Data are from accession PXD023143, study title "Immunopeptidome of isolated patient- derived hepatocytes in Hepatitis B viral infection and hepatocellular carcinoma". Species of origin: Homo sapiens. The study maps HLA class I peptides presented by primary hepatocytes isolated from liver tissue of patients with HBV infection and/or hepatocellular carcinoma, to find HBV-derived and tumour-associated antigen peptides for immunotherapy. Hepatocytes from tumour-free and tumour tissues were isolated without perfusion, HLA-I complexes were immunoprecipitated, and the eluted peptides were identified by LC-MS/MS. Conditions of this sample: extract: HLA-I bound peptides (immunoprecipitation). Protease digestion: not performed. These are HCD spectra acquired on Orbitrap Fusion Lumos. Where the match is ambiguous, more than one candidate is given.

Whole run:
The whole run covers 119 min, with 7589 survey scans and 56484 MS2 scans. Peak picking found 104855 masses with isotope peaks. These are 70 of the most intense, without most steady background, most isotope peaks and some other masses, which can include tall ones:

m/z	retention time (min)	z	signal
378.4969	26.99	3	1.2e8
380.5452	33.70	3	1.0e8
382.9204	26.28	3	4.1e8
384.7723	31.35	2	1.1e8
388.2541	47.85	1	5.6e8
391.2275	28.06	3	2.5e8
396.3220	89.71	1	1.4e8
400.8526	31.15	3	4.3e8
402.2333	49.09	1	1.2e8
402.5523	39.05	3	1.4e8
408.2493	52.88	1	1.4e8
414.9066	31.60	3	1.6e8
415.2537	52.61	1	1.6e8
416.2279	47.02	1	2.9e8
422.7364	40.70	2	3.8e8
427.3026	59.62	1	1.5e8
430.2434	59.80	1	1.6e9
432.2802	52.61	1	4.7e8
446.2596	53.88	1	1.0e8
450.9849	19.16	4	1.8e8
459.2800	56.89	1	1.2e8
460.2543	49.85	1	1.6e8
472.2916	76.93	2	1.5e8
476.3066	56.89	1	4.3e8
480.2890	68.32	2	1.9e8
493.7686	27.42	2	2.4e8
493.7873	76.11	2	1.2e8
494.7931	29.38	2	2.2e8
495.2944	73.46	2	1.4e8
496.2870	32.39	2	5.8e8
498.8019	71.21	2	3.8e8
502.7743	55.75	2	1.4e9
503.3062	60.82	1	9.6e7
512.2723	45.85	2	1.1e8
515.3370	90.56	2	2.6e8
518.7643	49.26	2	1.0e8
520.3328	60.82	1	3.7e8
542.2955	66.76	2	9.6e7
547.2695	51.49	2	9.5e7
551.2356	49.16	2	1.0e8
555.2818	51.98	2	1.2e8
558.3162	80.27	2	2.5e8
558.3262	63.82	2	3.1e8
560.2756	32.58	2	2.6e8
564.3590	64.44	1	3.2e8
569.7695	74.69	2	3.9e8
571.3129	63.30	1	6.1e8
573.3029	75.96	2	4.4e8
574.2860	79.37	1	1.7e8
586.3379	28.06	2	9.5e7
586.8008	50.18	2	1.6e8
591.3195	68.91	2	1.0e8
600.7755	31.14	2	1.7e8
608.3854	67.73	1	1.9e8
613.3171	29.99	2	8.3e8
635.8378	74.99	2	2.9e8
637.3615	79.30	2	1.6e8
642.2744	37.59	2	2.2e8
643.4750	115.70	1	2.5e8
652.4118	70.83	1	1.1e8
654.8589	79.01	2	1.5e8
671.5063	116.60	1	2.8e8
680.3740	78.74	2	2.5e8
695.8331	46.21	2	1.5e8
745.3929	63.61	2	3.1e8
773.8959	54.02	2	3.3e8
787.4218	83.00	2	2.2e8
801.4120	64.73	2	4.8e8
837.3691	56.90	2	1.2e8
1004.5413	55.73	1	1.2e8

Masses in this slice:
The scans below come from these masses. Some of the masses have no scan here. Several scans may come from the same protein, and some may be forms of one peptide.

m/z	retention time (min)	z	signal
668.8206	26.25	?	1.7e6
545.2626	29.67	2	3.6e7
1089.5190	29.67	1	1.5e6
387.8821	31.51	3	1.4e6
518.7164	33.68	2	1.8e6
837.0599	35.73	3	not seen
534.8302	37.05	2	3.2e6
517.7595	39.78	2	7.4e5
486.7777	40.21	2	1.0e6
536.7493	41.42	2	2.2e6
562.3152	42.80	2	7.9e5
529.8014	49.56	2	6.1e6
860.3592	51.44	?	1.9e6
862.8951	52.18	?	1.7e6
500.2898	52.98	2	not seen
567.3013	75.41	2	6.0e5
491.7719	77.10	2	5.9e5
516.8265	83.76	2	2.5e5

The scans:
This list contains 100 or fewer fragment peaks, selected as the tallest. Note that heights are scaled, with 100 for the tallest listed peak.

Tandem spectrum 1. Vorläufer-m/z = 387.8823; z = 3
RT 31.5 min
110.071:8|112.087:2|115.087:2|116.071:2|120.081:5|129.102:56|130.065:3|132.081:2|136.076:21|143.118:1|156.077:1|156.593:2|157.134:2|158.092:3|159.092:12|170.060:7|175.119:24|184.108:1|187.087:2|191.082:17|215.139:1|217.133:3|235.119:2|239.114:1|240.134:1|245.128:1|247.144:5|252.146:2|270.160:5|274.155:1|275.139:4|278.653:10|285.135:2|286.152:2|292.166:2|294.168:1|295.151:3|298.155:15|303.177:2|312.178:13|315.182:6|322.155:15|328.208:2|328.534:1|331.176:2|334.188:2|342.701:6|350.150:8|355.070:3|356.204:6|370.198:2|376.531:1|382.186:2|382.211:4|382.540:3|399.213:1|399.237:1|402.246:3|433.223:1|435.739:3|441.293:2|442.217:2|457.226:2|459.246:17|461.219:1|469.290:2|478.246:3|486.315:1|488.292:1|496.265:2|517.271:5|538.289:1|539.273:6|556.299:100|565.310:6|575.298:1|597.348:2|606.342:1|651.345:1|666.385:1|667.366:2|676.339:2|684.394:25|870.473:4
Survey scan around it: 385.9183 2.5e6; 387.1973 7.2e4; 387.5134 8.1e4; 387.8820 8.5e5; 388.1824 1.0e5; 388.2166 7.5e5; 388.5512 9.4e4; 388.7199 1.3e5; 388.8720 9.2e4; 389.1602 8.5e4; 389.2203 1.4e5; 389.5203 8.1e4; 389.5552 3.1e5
Best candidate: KYWKPFHR
Assignment confidence: confident
Lower-ranked matches: -
Fragment annotation: 175.119: y1; 312.178: y2; 156.593: y2^2+; 459.246: y3; 556.299: y4; 278.653: y4^2+; 684.394: y5; 342.701: y5^2+; 870.473: y6; 435.739: y6^2+; 517.271: y7^2+; 292.166: b2; 478.246: b3; 606.342: b4; 158.092: y1-NH3; 294.168: y2-H2O; 295.151: y2-NH3; 442.217: y3-NH3; 538.289: y4-H2O; 539.273: y4-NH3; 667.366: y5-NH3; 334.188: y5-NH3^2+; 274.155: b2-H2O; 275.139: b2-NH3; 461.219: b3-NH3; 382.211: precursor-NH3^3+; 217.133: int. PF-CO; 245.128: int. PF; 285.135: int. FH; 315.182: int. WK; 322.155: int. YW-CO; 350.150: int. YW; 382.186: int. PFH; 575.298: int. YWKP; 110.071: Imm-H; 112.087: Imm-R-NH3; 120.081: Imm-F; 136.076: Imm-Y; 159.092: Imm-W

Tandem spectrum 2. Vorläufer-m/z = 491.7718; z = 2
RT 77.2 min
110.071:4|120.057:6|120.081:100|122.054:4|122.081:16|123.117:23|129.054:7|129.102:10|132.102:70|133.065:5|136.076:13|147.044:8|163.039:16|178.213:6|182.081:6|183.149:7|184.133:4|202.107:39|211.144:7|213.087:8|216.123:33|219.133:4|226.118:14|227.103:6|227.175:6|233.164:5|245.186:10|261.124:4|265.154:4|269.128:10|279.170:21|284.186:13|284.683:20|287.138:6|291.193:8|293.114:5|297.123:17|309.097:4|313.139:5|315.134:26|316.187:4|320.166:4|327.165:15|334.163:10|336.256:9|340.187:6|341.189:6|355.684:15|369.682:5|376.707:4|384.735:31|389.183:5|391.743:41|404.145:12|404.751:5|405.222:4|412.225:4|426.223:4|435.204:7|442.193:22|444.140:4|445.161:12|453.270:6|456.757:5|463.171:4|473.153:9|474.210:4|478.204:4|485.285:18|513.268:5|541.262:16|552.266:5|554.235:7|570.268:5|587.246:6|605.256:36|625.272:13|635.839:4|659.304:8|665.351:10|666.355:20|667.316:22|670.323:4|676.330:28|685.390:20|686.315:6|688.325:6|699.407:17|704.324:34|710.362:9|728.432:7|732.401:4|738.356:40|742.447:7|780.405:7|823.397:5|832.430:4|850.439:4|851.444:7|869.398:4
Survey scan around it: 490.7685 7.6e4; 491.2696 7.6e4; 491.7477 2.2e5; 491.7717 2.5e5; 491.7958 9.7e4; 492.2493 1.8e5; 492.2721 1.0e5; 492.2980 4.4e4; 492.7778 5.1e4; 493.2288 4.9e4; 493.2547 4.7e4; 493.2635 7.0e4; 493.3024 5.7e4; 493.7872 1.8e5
Best candidate: APDGHFLIL
Assignment confidence: probable
Lower-ranked matches: -
Fragment annotation: 132.102: y1; 245.186: y2; 478.204: b5; 625.272: b6; 313.139: b6^2+; 738.356: b7; 369.682: b7^2+; 851.444: b8; 426.223: b8^2+; 227.175: y2-H2O; 710.362: a7; 554.235: int. PDGHF; 667.316: int. PDGHFL; 110.071: Imm-H; 120.081: Imm-F

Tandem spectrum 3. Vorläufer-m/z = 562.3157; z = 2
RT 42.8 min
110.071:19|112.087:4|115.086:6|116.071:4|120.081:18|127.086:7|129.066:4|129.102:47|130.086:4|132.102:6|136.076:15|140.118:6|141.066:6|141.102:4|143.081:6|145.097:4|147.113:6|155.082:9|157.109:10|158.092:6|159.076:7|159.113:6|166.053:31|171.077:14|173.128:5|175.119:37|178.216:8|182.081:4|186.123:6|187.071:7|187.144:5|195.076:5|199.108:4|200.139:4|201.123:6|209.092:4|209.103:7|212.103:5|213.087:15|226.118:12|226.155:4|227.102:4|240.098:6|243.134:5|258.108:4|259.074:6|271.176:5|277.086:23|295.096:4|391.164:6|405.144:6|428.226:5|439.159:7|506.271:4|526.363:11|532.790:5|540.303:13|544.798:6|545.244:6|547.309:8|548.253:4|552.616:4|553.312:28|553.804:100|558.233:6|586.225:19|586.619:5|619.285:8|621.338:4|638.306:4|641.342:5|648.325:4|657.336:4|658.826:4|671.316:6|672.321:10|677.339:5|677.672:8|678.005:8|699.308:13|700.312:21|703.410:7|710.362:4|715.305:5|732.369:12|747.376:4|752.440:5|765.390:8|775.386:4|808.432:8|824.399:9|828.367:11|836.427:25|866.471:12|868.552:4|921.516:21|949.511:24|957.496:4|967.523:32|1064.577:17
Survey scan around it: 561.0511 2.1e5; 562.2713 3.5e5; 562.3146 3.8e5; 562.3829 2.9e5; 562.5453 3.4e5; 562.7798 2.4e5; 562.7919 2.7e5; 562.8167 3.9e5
Best candidate: RTYSLGSALR
Assignment confidence: confident
Lower-ranked matches: -
Fragment annotation: 175.119: y1; 703.410: y7; 866.471: y8; 967.523: y9; 621.338: b5; 765.390: b7; 836.427: b8; 949.511: b9; 157.109: y1-H2O; 158.092: y1-NH3; 271.176: y2-NH3; 747.376: b7-H2O; 808.432: a8; 921.516: a9; 553.312: precursor-H2O^2+; 553.804: precursor-NH3^2+; 112.087: Imm-R-NH3; 136.076: Imm-Y

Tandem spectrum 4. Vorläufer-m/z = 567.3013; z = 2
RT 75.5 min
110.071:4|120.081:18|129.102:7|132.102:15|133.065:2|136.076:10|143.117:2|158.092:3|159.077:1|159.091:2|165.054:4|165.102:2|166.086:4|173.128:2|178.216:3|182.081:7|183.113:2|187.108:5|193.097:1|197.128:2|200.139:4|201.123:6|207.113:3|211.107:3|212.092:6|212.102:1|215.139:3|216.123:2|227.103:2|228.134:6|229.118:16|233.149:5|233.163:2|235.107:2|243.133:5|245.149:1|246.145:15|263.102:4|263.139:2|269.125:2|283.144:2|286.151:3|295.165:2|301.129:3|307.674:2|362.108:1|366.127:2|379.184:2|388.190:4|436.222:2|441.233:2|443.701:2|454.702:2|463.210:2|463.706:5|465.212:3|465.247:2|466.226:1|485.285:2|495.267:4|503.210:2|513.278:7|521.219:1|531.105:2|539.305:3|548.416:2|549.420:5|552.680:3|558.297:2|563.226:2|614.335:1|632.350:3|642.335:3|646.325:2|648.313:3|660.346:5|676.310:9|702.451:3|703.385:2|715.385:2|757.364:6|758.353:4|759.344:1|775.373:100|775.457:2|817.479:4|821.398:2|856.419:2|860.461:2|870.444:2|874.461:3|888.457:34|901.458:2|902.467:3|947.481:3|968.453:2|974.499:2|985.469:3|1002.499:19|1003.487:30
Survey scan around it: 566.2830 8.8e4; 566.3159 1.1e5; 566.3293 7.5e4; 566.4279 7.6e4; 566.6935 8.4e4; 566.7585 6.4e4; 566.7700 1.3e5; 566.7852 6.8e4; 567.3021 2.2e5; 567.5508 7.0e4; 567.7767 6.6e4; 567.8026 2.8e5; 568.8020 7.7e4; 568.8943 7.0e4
Best candidate: ERLNFDINL
Assignment confidence: confident
Lower-ranked matches: -
Fragment annotation: 132.102: y1; 246.145: y2; 286.151: b2; 513.278: b4; 660.346: b5; 775.373: b6; 388.190: b6^2+; 888.457: b7; 1002.499: b8; 228.134: y2-H2O; 229.118: y2-NH3; 269.125: b2-NH3; 495.267: b4-H2O; 642.335: b5-H2O; 757.364: b6-H2O; 758.353: b6-NH3; 379.184: b6-H2O^2+; 870.444: b7-H2O; 436.222: b7-NH3^2+; 985.469: b8-NH3; 485.285: a4; 632.350: a5; 860.461: a7; 974.499: a8; 558.297: precursor-H2O^2+; 235.107: int. FD-CO; 263.102: int. FD; 120.081: Imm-F

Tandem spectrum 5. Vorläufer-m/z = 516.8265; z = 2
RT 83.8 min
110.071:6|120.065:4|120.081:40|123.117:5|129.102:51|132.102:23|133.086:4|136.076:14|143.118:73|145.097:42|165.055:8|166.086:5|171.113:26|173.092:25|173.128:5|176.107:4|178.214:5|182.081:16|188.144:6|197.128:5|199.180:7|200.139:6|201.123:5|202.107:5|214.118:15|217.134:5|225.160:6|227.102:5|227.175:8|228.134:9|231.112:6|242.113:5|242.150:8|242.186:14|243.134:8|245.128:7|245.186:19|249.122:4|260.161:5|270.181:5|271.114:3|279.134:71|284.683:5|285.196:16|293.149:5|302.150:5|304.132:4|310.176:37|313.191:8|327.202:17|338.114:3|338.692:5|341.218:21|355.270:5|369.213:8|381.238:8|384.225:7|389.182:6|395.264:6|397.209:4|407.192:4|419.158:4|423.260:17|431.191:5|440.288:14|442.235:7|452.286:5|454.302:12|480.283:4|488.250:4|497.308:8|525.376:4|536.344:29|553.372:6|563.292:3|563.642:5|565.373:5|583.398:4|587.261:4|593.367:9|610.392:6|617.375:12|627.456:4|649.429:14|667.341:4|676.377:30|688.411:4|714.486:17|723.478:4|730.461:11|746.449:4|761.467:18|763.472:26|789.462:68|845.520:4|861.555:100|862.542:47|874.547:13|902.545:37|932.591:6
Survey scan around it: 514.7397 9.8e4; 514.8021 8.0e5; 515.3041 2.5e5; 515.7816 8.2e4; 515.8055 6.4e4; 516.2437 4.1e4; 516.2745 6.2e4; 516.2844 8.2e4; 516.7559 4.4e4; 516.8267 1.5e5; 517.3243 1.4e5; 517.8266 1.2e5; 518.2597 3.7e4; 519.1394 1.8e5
Best candidate: GIVNILLKY
Assignment confidence: confident
Lower-ranked matches: -
Fragment annotation: 182.081: y1; 310.176: y2; 423.260: y3; 536.344: y4; 649.429: y5; 763.472: y6; 862.542: y7; 171.113: b2; 270.181: b3; 384.225: b4; 497.308: b5; 610.392: b6; 723.478: b7; 293.149: y2-NH3; 260.161: y4-NH3^2+; 746.449: y6-NH3; 845.520: y7-NH3; 480.283: b5-NH3; 593.367: b6-NH3; 143.118: a2; 242.186: a3; 327.202: int. IVN; 341.218: int. NIL; 355.270: int. LLK; 440.288: int. IVNI; 454.302: int. NILL; 136.076: Imm-Y
Likely co-fragmented peptide: TAFSRLILI [z=2] - 132.102: y1; 173.092: b2; 245.186: y2; 407.192: b4; 563.292: b5; 627.456: y5; 676.377: b6; 714.486: y6; 789.462: b7; 861.555: y7; 902.545: b8; 932.591: y8

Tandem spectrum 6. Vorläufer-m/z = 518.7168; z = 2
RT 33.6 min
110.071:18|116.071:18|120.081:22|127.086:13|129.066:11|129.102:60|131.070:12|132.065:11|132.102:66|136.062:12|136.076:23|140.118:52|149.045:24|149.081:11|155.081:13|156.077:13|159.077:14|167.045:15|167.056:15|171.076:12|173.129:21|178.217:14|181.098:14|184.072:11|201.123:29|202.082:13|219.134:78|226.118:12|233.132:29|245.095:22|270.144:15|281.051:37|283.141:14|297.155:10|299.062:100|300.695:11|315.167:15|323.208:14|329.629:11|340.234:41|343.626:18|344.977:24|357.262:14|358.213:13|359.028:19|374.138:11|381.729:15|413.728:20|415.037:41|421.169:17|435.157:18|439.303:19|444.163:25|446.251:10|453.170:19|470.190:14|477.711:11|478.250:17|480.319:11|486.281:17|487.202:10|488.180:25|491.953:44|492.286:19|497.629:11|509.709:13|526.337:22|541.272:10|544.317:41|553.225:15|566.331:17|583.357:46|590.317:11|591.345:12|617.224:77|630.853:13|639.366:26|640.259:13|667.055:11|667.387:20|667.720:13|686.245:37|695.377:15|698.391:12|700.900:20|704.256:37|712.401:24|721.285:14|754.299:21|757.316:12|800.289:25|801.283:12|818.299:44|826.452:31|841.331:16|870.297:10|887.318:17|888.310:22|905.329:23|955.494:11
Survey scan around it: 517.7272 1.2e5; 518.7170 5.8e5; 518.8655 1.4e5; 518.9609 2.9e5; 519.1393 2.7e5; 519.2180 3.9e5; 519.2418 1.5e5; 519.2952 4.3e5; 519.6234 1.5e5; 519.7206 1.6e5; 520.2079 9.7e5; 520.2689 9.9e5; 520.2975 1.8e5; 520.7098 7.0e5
Best candidate: M[+15.9949]PENESNSL
Assignment confidence: probable
Lower-ranked matches: PM[+15.9949]ENESNSL - unlikely
Fragment annotation for the leading candidate: 132.102: y1; 219.134: y2; 245.095: b2; 374.138: b3; 488.180: b4; 617.224: b5; 704.256: b6; 818.299: b7; 905.329: b8; 201.123: y2-H2O; 315.167: y3-H2O; 181.098: b2-CH4SO; 553.225: b5-CH4SO; 640.259: b6-CH4SO; 686.245: b6-H2O; 754.299: b7-CH4SO; 800.289: b7-H2O; 841.331: b8-CH4SO; 887.318: b8-H2O; 888.310: b8-NH3; 509.709: precursor-H2O^2+; 470.190: int. PENE

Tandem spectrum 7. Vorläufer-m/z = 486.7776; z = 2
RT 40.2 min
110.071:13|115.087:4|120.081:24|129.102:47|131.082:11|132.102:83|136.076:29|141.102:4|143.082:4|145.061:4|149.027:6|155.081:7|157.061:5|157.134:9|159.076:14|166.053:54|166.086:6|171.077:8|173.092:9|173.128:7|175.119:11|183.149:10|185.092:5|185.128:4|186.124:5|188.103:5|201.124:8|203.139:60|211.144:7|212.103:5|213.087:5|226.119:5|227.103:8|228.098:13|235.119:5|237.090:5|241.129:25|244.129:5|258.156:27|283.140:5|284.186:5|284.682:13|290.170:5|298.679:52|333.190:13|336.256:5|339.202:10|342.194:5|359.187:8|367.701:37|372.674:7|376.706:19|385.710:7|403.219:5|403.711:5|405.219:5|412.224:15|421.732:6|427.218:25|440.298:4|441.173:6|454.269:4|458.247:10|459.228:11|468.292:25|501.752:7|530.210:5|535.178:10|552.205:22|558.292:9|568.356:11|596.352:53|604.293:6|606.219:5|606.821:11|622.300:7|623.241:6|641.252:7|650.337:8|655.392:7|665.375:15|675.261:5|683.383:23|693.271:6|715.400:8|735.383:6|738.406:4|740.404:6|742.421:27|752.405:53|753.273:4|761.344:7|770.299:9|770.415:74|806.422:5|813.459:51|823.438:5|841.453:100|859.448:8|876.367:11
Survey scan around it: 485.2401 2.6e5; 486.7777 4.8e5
Best candidate: TRPLQSSAL
Assignment confidence: confident
Lower-ranked matches: -
Fragment annotation: 132.102: y1; 203.139: y2; 290.170: y3; 715.400: y7; 258.156: b2; 468.292: b4; 596.352: b5; 298.679: b5^2+; 683.383: b6; 342.194: b6^2+; 770.415: b7; 385.710: b7^2+; 841.453: b8; 185.128: y2-H2O; 241.129: b2-NH3; 665.375: b6-H2O; 333.190: b6-H2O^2+; 752.405: b7-H2O; 376.706: b7-H2O^2+; 823.438: b8-H2O; 412.224: b8-H2O^2+; 440.298: a4; 568.356: a5; 655.392: a6; 742.421: a7; 813.459: a8; 131.082: int. SA-CO; 159.076: int. SA; 183.149: int. PL-CO; 211.144: int. PL; 339.202: int. PLQ

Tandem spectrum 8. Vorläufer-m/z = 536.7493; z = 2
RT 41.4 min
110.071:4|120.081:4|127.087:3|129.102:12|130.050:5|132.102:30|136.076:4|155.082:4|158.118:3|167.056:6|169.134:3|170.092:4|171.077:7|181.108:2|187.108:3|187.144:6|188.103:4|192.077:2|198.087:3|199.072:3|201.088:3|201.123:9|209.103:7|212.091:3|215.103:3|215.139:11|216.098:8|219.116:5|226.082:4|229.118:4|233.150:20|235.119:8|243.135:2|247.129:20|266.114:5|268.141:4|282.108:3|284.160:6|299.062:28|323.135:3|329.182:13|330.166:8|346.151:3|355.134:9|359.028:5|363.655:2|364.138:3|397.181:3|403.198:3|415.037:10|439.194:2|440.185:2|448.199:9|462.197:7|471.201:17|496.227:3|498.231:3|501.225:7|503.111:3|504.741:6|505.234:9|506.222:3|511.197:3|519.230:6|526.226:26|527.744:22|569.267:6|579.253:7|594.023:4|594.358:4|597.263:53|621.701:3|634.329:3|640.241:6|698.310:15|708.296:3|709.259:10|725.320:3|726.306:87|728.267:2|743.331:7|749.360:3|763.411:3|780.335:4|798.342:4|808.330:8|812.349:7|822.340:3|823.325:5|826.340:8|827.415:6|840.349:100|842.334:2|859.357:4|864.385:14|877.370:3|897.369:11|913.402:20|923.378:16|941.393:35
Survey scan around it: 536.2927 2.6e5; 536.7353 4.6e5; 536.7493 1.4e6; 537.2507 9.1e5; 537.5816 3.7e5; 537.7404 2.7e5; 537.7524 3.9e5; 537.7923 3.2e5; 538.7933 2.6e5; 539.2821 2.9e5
Best candidate: [-17.0265]-QREEAENTL
Assignment confidence: confident
Lower-ranked matches: -
Fragment annotation: 132.102: y1; 233.150: y2; 268.141: b2; 397.181: b3; 526.226: b4; 597.263: b5; 726.306: b6; 363.655: b6^2+; 840.349: b7; 941.393: b8; 471.201: b8^2+; 215.139: y2-H2O; 329.182: y3-H2O; 330.166: y3-NH3; 579.253: b5-H2O; 708.296: b6-H2O; 822.340: b7-H2O; 823.325: b7-NH3; 923.378: b8-H2O; 462.197: b8-H2O^2+; 498.231: a4; 569.267: a5; 698.310: a6; 812.349: a7; 913.402: a8; 527.744: precursor-H2O^2+; 188.103: int. NT-CO; 198.087: int. NT-H2O; 201.088: int. EA; 216.098: int. NT

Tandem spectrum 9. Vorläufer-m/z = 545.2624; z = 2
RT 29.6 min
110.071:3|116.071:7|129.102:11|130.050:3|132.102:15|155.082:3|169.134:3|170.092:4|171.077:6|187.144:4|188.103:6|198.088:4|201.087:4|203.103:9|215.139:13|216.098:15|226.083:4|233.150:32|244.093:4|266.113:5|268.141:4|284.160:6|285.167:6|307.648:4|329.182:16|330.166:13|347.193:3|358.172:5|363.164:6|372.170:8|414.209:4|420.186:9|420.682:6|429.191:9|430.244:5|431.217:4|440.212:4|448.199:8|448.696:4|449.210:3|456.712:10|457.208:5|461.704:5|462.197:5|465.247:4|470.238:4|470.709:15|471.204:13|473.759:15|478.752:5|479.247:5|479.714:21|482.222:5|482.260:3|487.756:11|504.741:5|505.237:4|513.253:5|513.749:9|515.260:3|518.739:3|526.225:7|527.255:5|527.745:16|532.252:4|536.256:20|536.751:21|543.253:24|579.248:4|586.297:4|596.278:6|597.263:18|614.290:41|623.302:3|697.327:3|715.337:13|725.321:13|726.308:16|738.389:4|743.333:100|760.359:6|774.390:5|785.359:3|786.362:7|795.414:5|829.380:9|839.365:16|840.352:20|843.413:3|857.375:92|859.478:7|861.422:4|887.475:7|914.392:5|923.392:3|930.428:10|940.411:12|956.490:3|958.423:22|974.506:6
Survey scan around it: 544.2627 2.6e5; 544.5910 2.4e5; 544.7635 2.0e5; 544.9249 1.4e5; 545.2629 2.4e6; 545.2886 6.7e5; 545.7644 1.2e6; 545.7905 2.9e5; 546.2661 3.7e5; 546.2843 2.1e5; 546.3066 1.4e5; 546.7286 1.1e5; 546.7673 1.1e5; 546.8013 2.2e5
Compared with scan 8, the neutral mass is about 17.03 Da heavier. The peaks in common include that scan's y1 and y2. Moved by the same mass: scan 8's b2 to 285.167, b3 to 414.209, b4 to 543.253, b5 to 614.290, b6 to 743.333.
Best candidate: QREEAENTL
Assignment confidence: confident
Lower-ranked matches: -
Fragment annotation: 132.102: y1; 233.150: y2; 347.193: y3; 285.167: b2; 414.209: b3; 543.253: b4; 614.290: b5; 307.648: b5^2+; 743.333: b6; 372.170: b6^2+; 857.375: b7; 429.191: b7^2+; 958.423: b8; 479.714: b8^2+; 215.139: y2-H2O; 329.182: y3-H2O; 330.166: y3-NH3; 268.141: b2-NH3; 526.225: b4-NH3; 596.278: b5-H2O; 597.263: b5-NH3; 725.321: b6-H2O; 726.308: b6-NH3; 363.164: b6-H2O^2+; 839.365: b7-H2O; 840.352: b7-NH3; 420.186: b7-H2O^2+; 420.682: b7-NH3^2+; 940.411: b8-H2O; 470.709: b8-H2O^2+; 471.204: b8-NH3^2+; 515.260: a4; 586.297: a5; 715.337: a6; 829.380: a7; 930.428: a8; 536.256: precursor-H2O^2+; 536.751: precursor-NH3^2+; 188.103: int. NT-CO; 198.088: int. NT-H2O; 201.087: int. EA; 216.098: int. NT; 226.083: int. EN-H2O; 244.093: int. EN

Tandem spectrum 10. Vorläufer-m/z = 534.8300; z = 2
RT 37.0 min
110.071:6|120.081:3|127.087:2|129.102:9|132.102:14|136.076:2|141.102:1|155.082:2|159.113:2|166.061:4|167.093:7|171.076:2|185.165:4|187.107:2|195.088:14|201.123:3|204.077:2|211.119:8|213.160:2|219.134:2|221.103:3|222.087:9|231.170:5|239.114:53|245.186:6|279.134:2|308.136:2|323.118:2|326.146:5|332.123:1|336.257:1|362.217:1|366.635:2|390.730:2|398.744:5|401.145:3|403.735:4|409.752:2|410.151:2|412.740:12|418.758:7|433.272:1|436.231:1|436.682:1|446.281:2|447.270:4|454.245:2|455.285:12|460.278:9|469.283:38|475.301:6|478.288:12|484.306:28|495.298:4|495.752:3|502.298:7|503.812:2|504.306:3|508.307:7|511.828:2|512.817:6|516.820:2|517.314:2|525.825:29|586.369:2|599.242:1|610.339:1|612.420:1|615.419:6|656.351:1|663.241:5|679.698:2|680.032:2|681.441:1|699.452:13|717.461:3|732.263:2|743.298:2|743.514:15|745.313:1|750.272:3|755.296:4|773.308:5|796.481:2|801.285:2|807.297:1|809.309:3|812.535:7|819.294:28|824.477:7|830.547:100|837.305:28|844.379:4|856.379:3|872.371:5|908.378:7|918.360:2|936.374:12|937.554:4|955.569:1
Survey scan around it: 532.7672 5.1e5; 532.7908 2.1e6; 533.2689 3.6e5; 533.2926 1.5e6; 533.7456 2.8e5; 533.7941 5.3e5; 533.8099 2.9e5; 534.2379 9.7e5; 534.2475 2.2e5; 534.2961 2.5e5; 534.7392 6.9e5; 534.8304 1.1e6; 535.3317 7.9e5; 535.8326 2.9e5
Best candidate: THSKRTLLI
Assignment confidence: confident
Lower-ranked matches: -
Fragment annotation: 132.102: y1; 245.186: y2; 615.419: y5; 743.514: y6; 830.547: y7; 484.306: y8^2+; 239.114: b2; 326.146: b3; 454.245: b4; 610.339: b5; 824.477: b7; 412.740: b7^2+; 937.554: b8; 469.283: b8^2+; 812.535: y7-H2O; 475.301: y8-H2O^2+; 221.103: b2-H2O; 308.136: b3-H2O; 436.231: b4-H2O; 403.735: b7-H2O^2+; 460.278: b8-H2O^2+; 211.119: a2; 796.481: a7; 525.825: precursor-H2O^2+; 110.071: Imm-H

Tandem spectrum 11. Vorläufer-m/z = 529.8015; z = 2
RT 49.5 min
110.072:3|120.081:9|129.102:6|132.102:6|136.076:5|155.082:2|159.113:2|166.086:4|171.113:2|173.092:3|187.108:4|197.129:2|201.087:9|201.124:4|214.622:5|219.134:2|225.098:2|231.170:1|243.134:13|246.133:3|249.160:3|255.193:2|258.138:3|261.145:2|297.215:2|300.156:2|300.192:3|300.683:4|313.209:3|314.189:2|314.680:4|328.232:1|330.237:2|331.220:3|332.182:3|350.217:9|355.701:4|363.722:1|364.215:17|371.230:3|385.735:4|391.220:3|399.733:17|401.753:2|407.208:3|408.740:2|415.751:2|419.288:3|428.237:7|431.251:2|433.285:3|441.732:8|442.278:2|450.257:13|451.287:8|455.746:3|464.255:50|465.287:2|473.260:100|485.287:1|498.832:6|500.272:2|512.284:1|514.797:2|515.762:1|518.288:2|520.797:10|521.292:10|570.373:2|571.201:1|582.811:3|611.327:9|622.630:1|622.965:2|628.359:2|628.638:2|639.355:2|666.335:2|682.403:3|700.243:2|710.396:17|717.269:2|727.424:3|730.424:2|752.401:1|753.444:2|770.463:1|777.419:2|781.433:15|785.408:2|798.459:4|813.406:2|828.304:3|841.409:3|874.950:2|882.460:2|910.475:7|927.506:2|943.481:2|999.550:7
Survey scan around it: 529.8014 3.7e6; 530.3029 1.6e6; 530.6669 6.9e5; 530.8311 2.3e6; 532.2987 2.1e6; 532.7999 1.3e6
Best candidate: RRDSIVAEL
Assignment confidence: confident
Lower-ranked matches: -
Fragment annotation: 132.102: y1; 261.145: y2; 332.182: y3; 431.251: y4; 313.209: b2; 428.237: b3; 258.138: b4^2+; 628.359: b5; 314.680: b5^2+; 727.424: b6; 364.215: b6^2+; 798.459: b7; 399.733: b7^2+; 927.506: b8; 464.255: b8^2+; 243.134: y2-H2O; 611.327: b5-NH3; 710.396: b6-NH3; 355.701: b6-NH3^2+; 781.433: b7-NH3; 391.220: b7-NH3^2+; 910.475: b8-NH3; 455.746: b8-NH3^2+; 770.463: a7; 520.797: precursor-H2O^2+; 521.292: precursor-NH3^2+; 171.113: int. VA; 173.092: int. AE-CO; 201.087: int. AE; 201.124: int. SI; 300.156: int. VAE; 300.192: int. SIV; 371.230: int. SIVA

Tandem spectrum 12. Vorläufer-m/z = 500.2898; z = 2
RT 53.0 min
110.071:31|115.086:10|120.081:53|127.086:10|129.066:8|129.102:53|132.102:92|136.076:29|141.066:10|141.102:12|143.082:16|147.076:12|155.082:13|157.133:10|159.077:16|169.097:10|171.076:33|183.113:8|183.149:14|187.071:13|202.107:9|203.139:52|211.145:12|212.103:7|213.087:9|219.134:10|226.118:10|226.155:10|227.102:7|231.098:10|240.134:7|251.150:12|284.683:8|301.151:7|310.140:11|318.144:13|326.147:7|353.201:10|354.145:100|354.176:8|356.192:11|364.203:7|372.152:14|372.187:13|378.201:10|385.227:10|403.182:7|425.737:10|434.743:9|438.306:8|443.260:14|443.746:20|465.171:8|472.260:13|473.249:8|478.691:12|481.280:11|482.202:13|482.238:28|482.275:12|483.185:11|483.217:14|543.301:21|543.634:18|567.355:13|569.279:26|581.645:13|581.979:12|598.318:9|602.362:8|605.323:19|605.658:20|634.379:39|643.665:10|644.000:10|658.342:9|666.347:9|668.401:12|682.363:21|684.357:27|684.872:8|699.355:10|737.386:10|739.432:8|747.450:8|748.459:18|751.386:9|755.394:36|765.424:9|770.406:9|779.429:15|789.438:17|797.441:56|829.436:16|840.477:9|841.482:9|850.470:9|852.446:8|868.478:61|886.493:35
Best candidate: LPKVETEAL
Assignment confidence: probable
Lower-ranked matches: -
Fragment annotation: 132.102: y1; 203.139: y2; 789.438: y7; 886.493: y8; 443.746: y8^2+; 211.145: b2; 438.306: b4; 567.355: b5; 668.401: b6; 797.441: b7; 868.478: b8; 434.743: b8^2+; 779.429: b7-H2O; 850.470: b8-H2O; 425.737: b8-H2O^2+; 183.149: a2; 684.357: int. PKVETE

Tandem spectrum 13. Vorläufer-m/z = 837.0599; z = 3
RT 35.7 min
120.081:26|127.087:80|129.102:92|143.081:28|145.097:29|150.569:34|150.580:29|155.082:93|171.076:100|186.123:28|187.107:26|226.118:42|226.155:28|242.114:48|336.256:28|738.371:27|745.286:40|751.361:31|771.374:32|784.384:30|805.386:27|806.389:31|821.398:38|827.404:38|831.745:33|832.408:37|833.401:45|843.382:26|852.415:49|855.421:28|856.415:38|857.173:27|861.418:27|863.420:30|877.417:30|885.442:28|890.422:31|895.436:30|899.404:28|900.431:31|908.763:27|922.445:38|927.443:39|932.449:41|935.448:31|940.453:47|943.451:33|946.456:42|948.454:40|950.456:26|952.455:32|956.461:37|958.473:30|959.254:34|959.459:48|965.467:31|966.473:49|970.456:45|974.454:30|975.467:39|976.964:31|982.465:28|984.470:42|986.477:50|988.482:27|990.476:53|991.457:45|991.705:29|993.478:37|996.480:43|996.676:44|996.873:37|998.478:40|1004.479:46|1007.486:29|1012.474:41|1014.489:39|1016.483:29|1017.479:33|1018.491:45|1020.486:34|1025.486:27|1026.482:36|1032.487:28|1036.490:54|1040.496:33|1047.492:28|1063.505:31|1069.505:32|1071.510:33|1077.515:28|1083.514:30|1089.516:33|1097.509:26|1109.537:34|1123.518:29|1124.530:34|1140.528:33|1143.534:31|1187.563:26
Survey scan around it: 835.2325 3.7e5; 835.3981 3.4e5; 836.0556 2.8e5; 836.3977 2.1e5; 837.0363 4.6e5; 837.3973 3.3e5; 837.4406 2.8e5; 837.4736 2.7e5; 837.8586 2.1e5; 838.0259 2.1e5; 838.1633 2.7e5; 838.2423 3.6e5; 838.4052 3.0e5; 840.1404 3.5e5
Best candidate: no peptide assigned

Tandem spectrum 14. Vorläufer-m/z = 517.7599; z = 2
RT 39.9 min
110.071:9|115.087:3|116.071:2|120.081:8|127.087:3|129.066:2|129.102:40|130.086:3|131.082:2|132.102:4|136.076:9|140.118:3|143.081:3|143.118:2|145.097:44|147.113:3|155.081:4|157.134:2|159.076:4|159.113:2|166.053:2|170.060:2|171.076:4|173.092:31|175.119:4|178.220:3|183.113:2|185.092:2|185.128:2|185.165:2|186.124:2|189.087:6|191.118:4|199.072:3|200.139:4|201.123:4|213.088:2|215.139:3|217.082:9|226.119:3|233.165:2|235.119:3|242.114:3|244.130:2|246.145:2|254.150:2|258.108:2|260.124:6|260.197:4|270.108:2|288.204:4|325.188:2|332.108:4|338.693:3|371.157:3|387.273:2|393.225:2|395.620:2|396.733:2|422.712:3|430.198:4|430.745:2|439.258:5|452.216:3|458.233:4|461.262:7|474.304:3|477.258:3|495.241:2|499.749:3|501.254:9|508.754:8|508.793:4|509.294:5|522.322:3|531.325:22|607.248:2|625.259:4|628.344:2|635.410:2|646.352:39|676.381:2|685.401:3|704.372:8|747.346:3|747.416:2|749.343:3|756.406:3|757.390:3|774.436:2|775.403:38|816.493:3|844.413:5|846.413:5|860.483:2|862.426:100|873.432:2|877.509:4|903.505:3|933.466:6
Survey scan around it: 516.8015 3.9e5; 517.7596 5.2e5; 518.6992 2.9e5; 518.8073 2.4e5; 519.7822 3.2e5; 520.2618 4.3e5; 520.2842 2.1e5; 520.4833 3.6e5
Best candidate: TASEDGSVRL
Assignment confidence: confident
Lower-ranked matches: -
Fragment annotation: 132.102: y1; 288.204: y2; 387.273: y3; 474.304: y4; 531.325: y5; 646.352: y6; 775.403: y7; 862.426: y8; 933.466: y9; 173.092: b2; 260.124: b3; 452.216: b9^2+; 628.344: y6-H2O; 757.390: y7-H2O; 844.413: y8-H2O; 422.712: y8-H2O^2+; 458.233: y9-H2O^2+; 155.081: b2-H2O; 242.114: b3-H2O; 371.157: b4-H2O; 145.097: a2; 508.754: precursor-H2O^2+; 131.082: int. AS-CO; 159.076: int. AS; 189.087: int. SE-CO; 199.072: int. SE-H2O; 217.082: int. SE; 226.119: int. GSV-H2O; 244.130: int. GSV; 332.108: int. SED

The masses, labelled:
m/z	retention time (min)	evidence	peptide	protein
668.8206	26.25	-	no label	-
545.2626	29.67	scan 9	QREEAENTL	VIM
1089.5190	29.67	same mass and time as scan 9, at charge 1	QREEAENTL	VIM
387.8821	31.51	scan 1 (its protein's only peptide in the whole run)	KYWKPFHR	LIG4 (rests on one peptide)
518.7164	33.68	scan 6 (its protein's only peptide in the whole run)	M[+15.9949]PENESNSL	EPB41L4A (rests on one peptide)
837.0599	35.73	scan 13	no label	-
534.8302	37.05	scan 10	THSKRTLLI	VIM
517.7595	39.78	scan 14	TASEDGSVRL	TEP1
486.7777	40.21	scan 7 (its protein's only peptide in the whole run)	TRPLQSSAL	E2F4 (rests on one peptide)
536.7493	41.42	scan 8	[-17.0265]-QREEAENTL	VIM
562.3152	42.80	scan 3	RTYSLGSALR	VIM
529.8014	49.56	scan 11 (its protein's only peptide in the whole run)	RRDSIVAEL	COPE (rests on one peptide)
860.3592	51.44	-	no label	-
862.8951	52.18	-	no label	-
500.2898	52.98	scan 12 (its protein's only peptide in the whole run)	LPKVETEAL	NR5A2 (rests on one peptide)
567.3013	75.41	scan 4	ERLNFDINL	TEP1
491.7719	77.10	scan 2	APDGHFLIL	TEP1
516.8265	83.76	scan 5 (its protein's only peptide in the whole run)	GIVNILLKY	ASB3 (rests on one peptide)

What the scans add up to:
- Scans 2, 4 and 14: 3 peptides of Telomerase protein component 1 (TEP1, Q99973). These scans cover residues 2255-2264, 2379-2387 and 2449-2457 of its 2627 residues.
- Scans 3, 8, 9 and 10: 3 peptides of Vimentin (VIM, P08670). These scans cover residues 36-45, 195-203 and 436-444 of its 466 residues.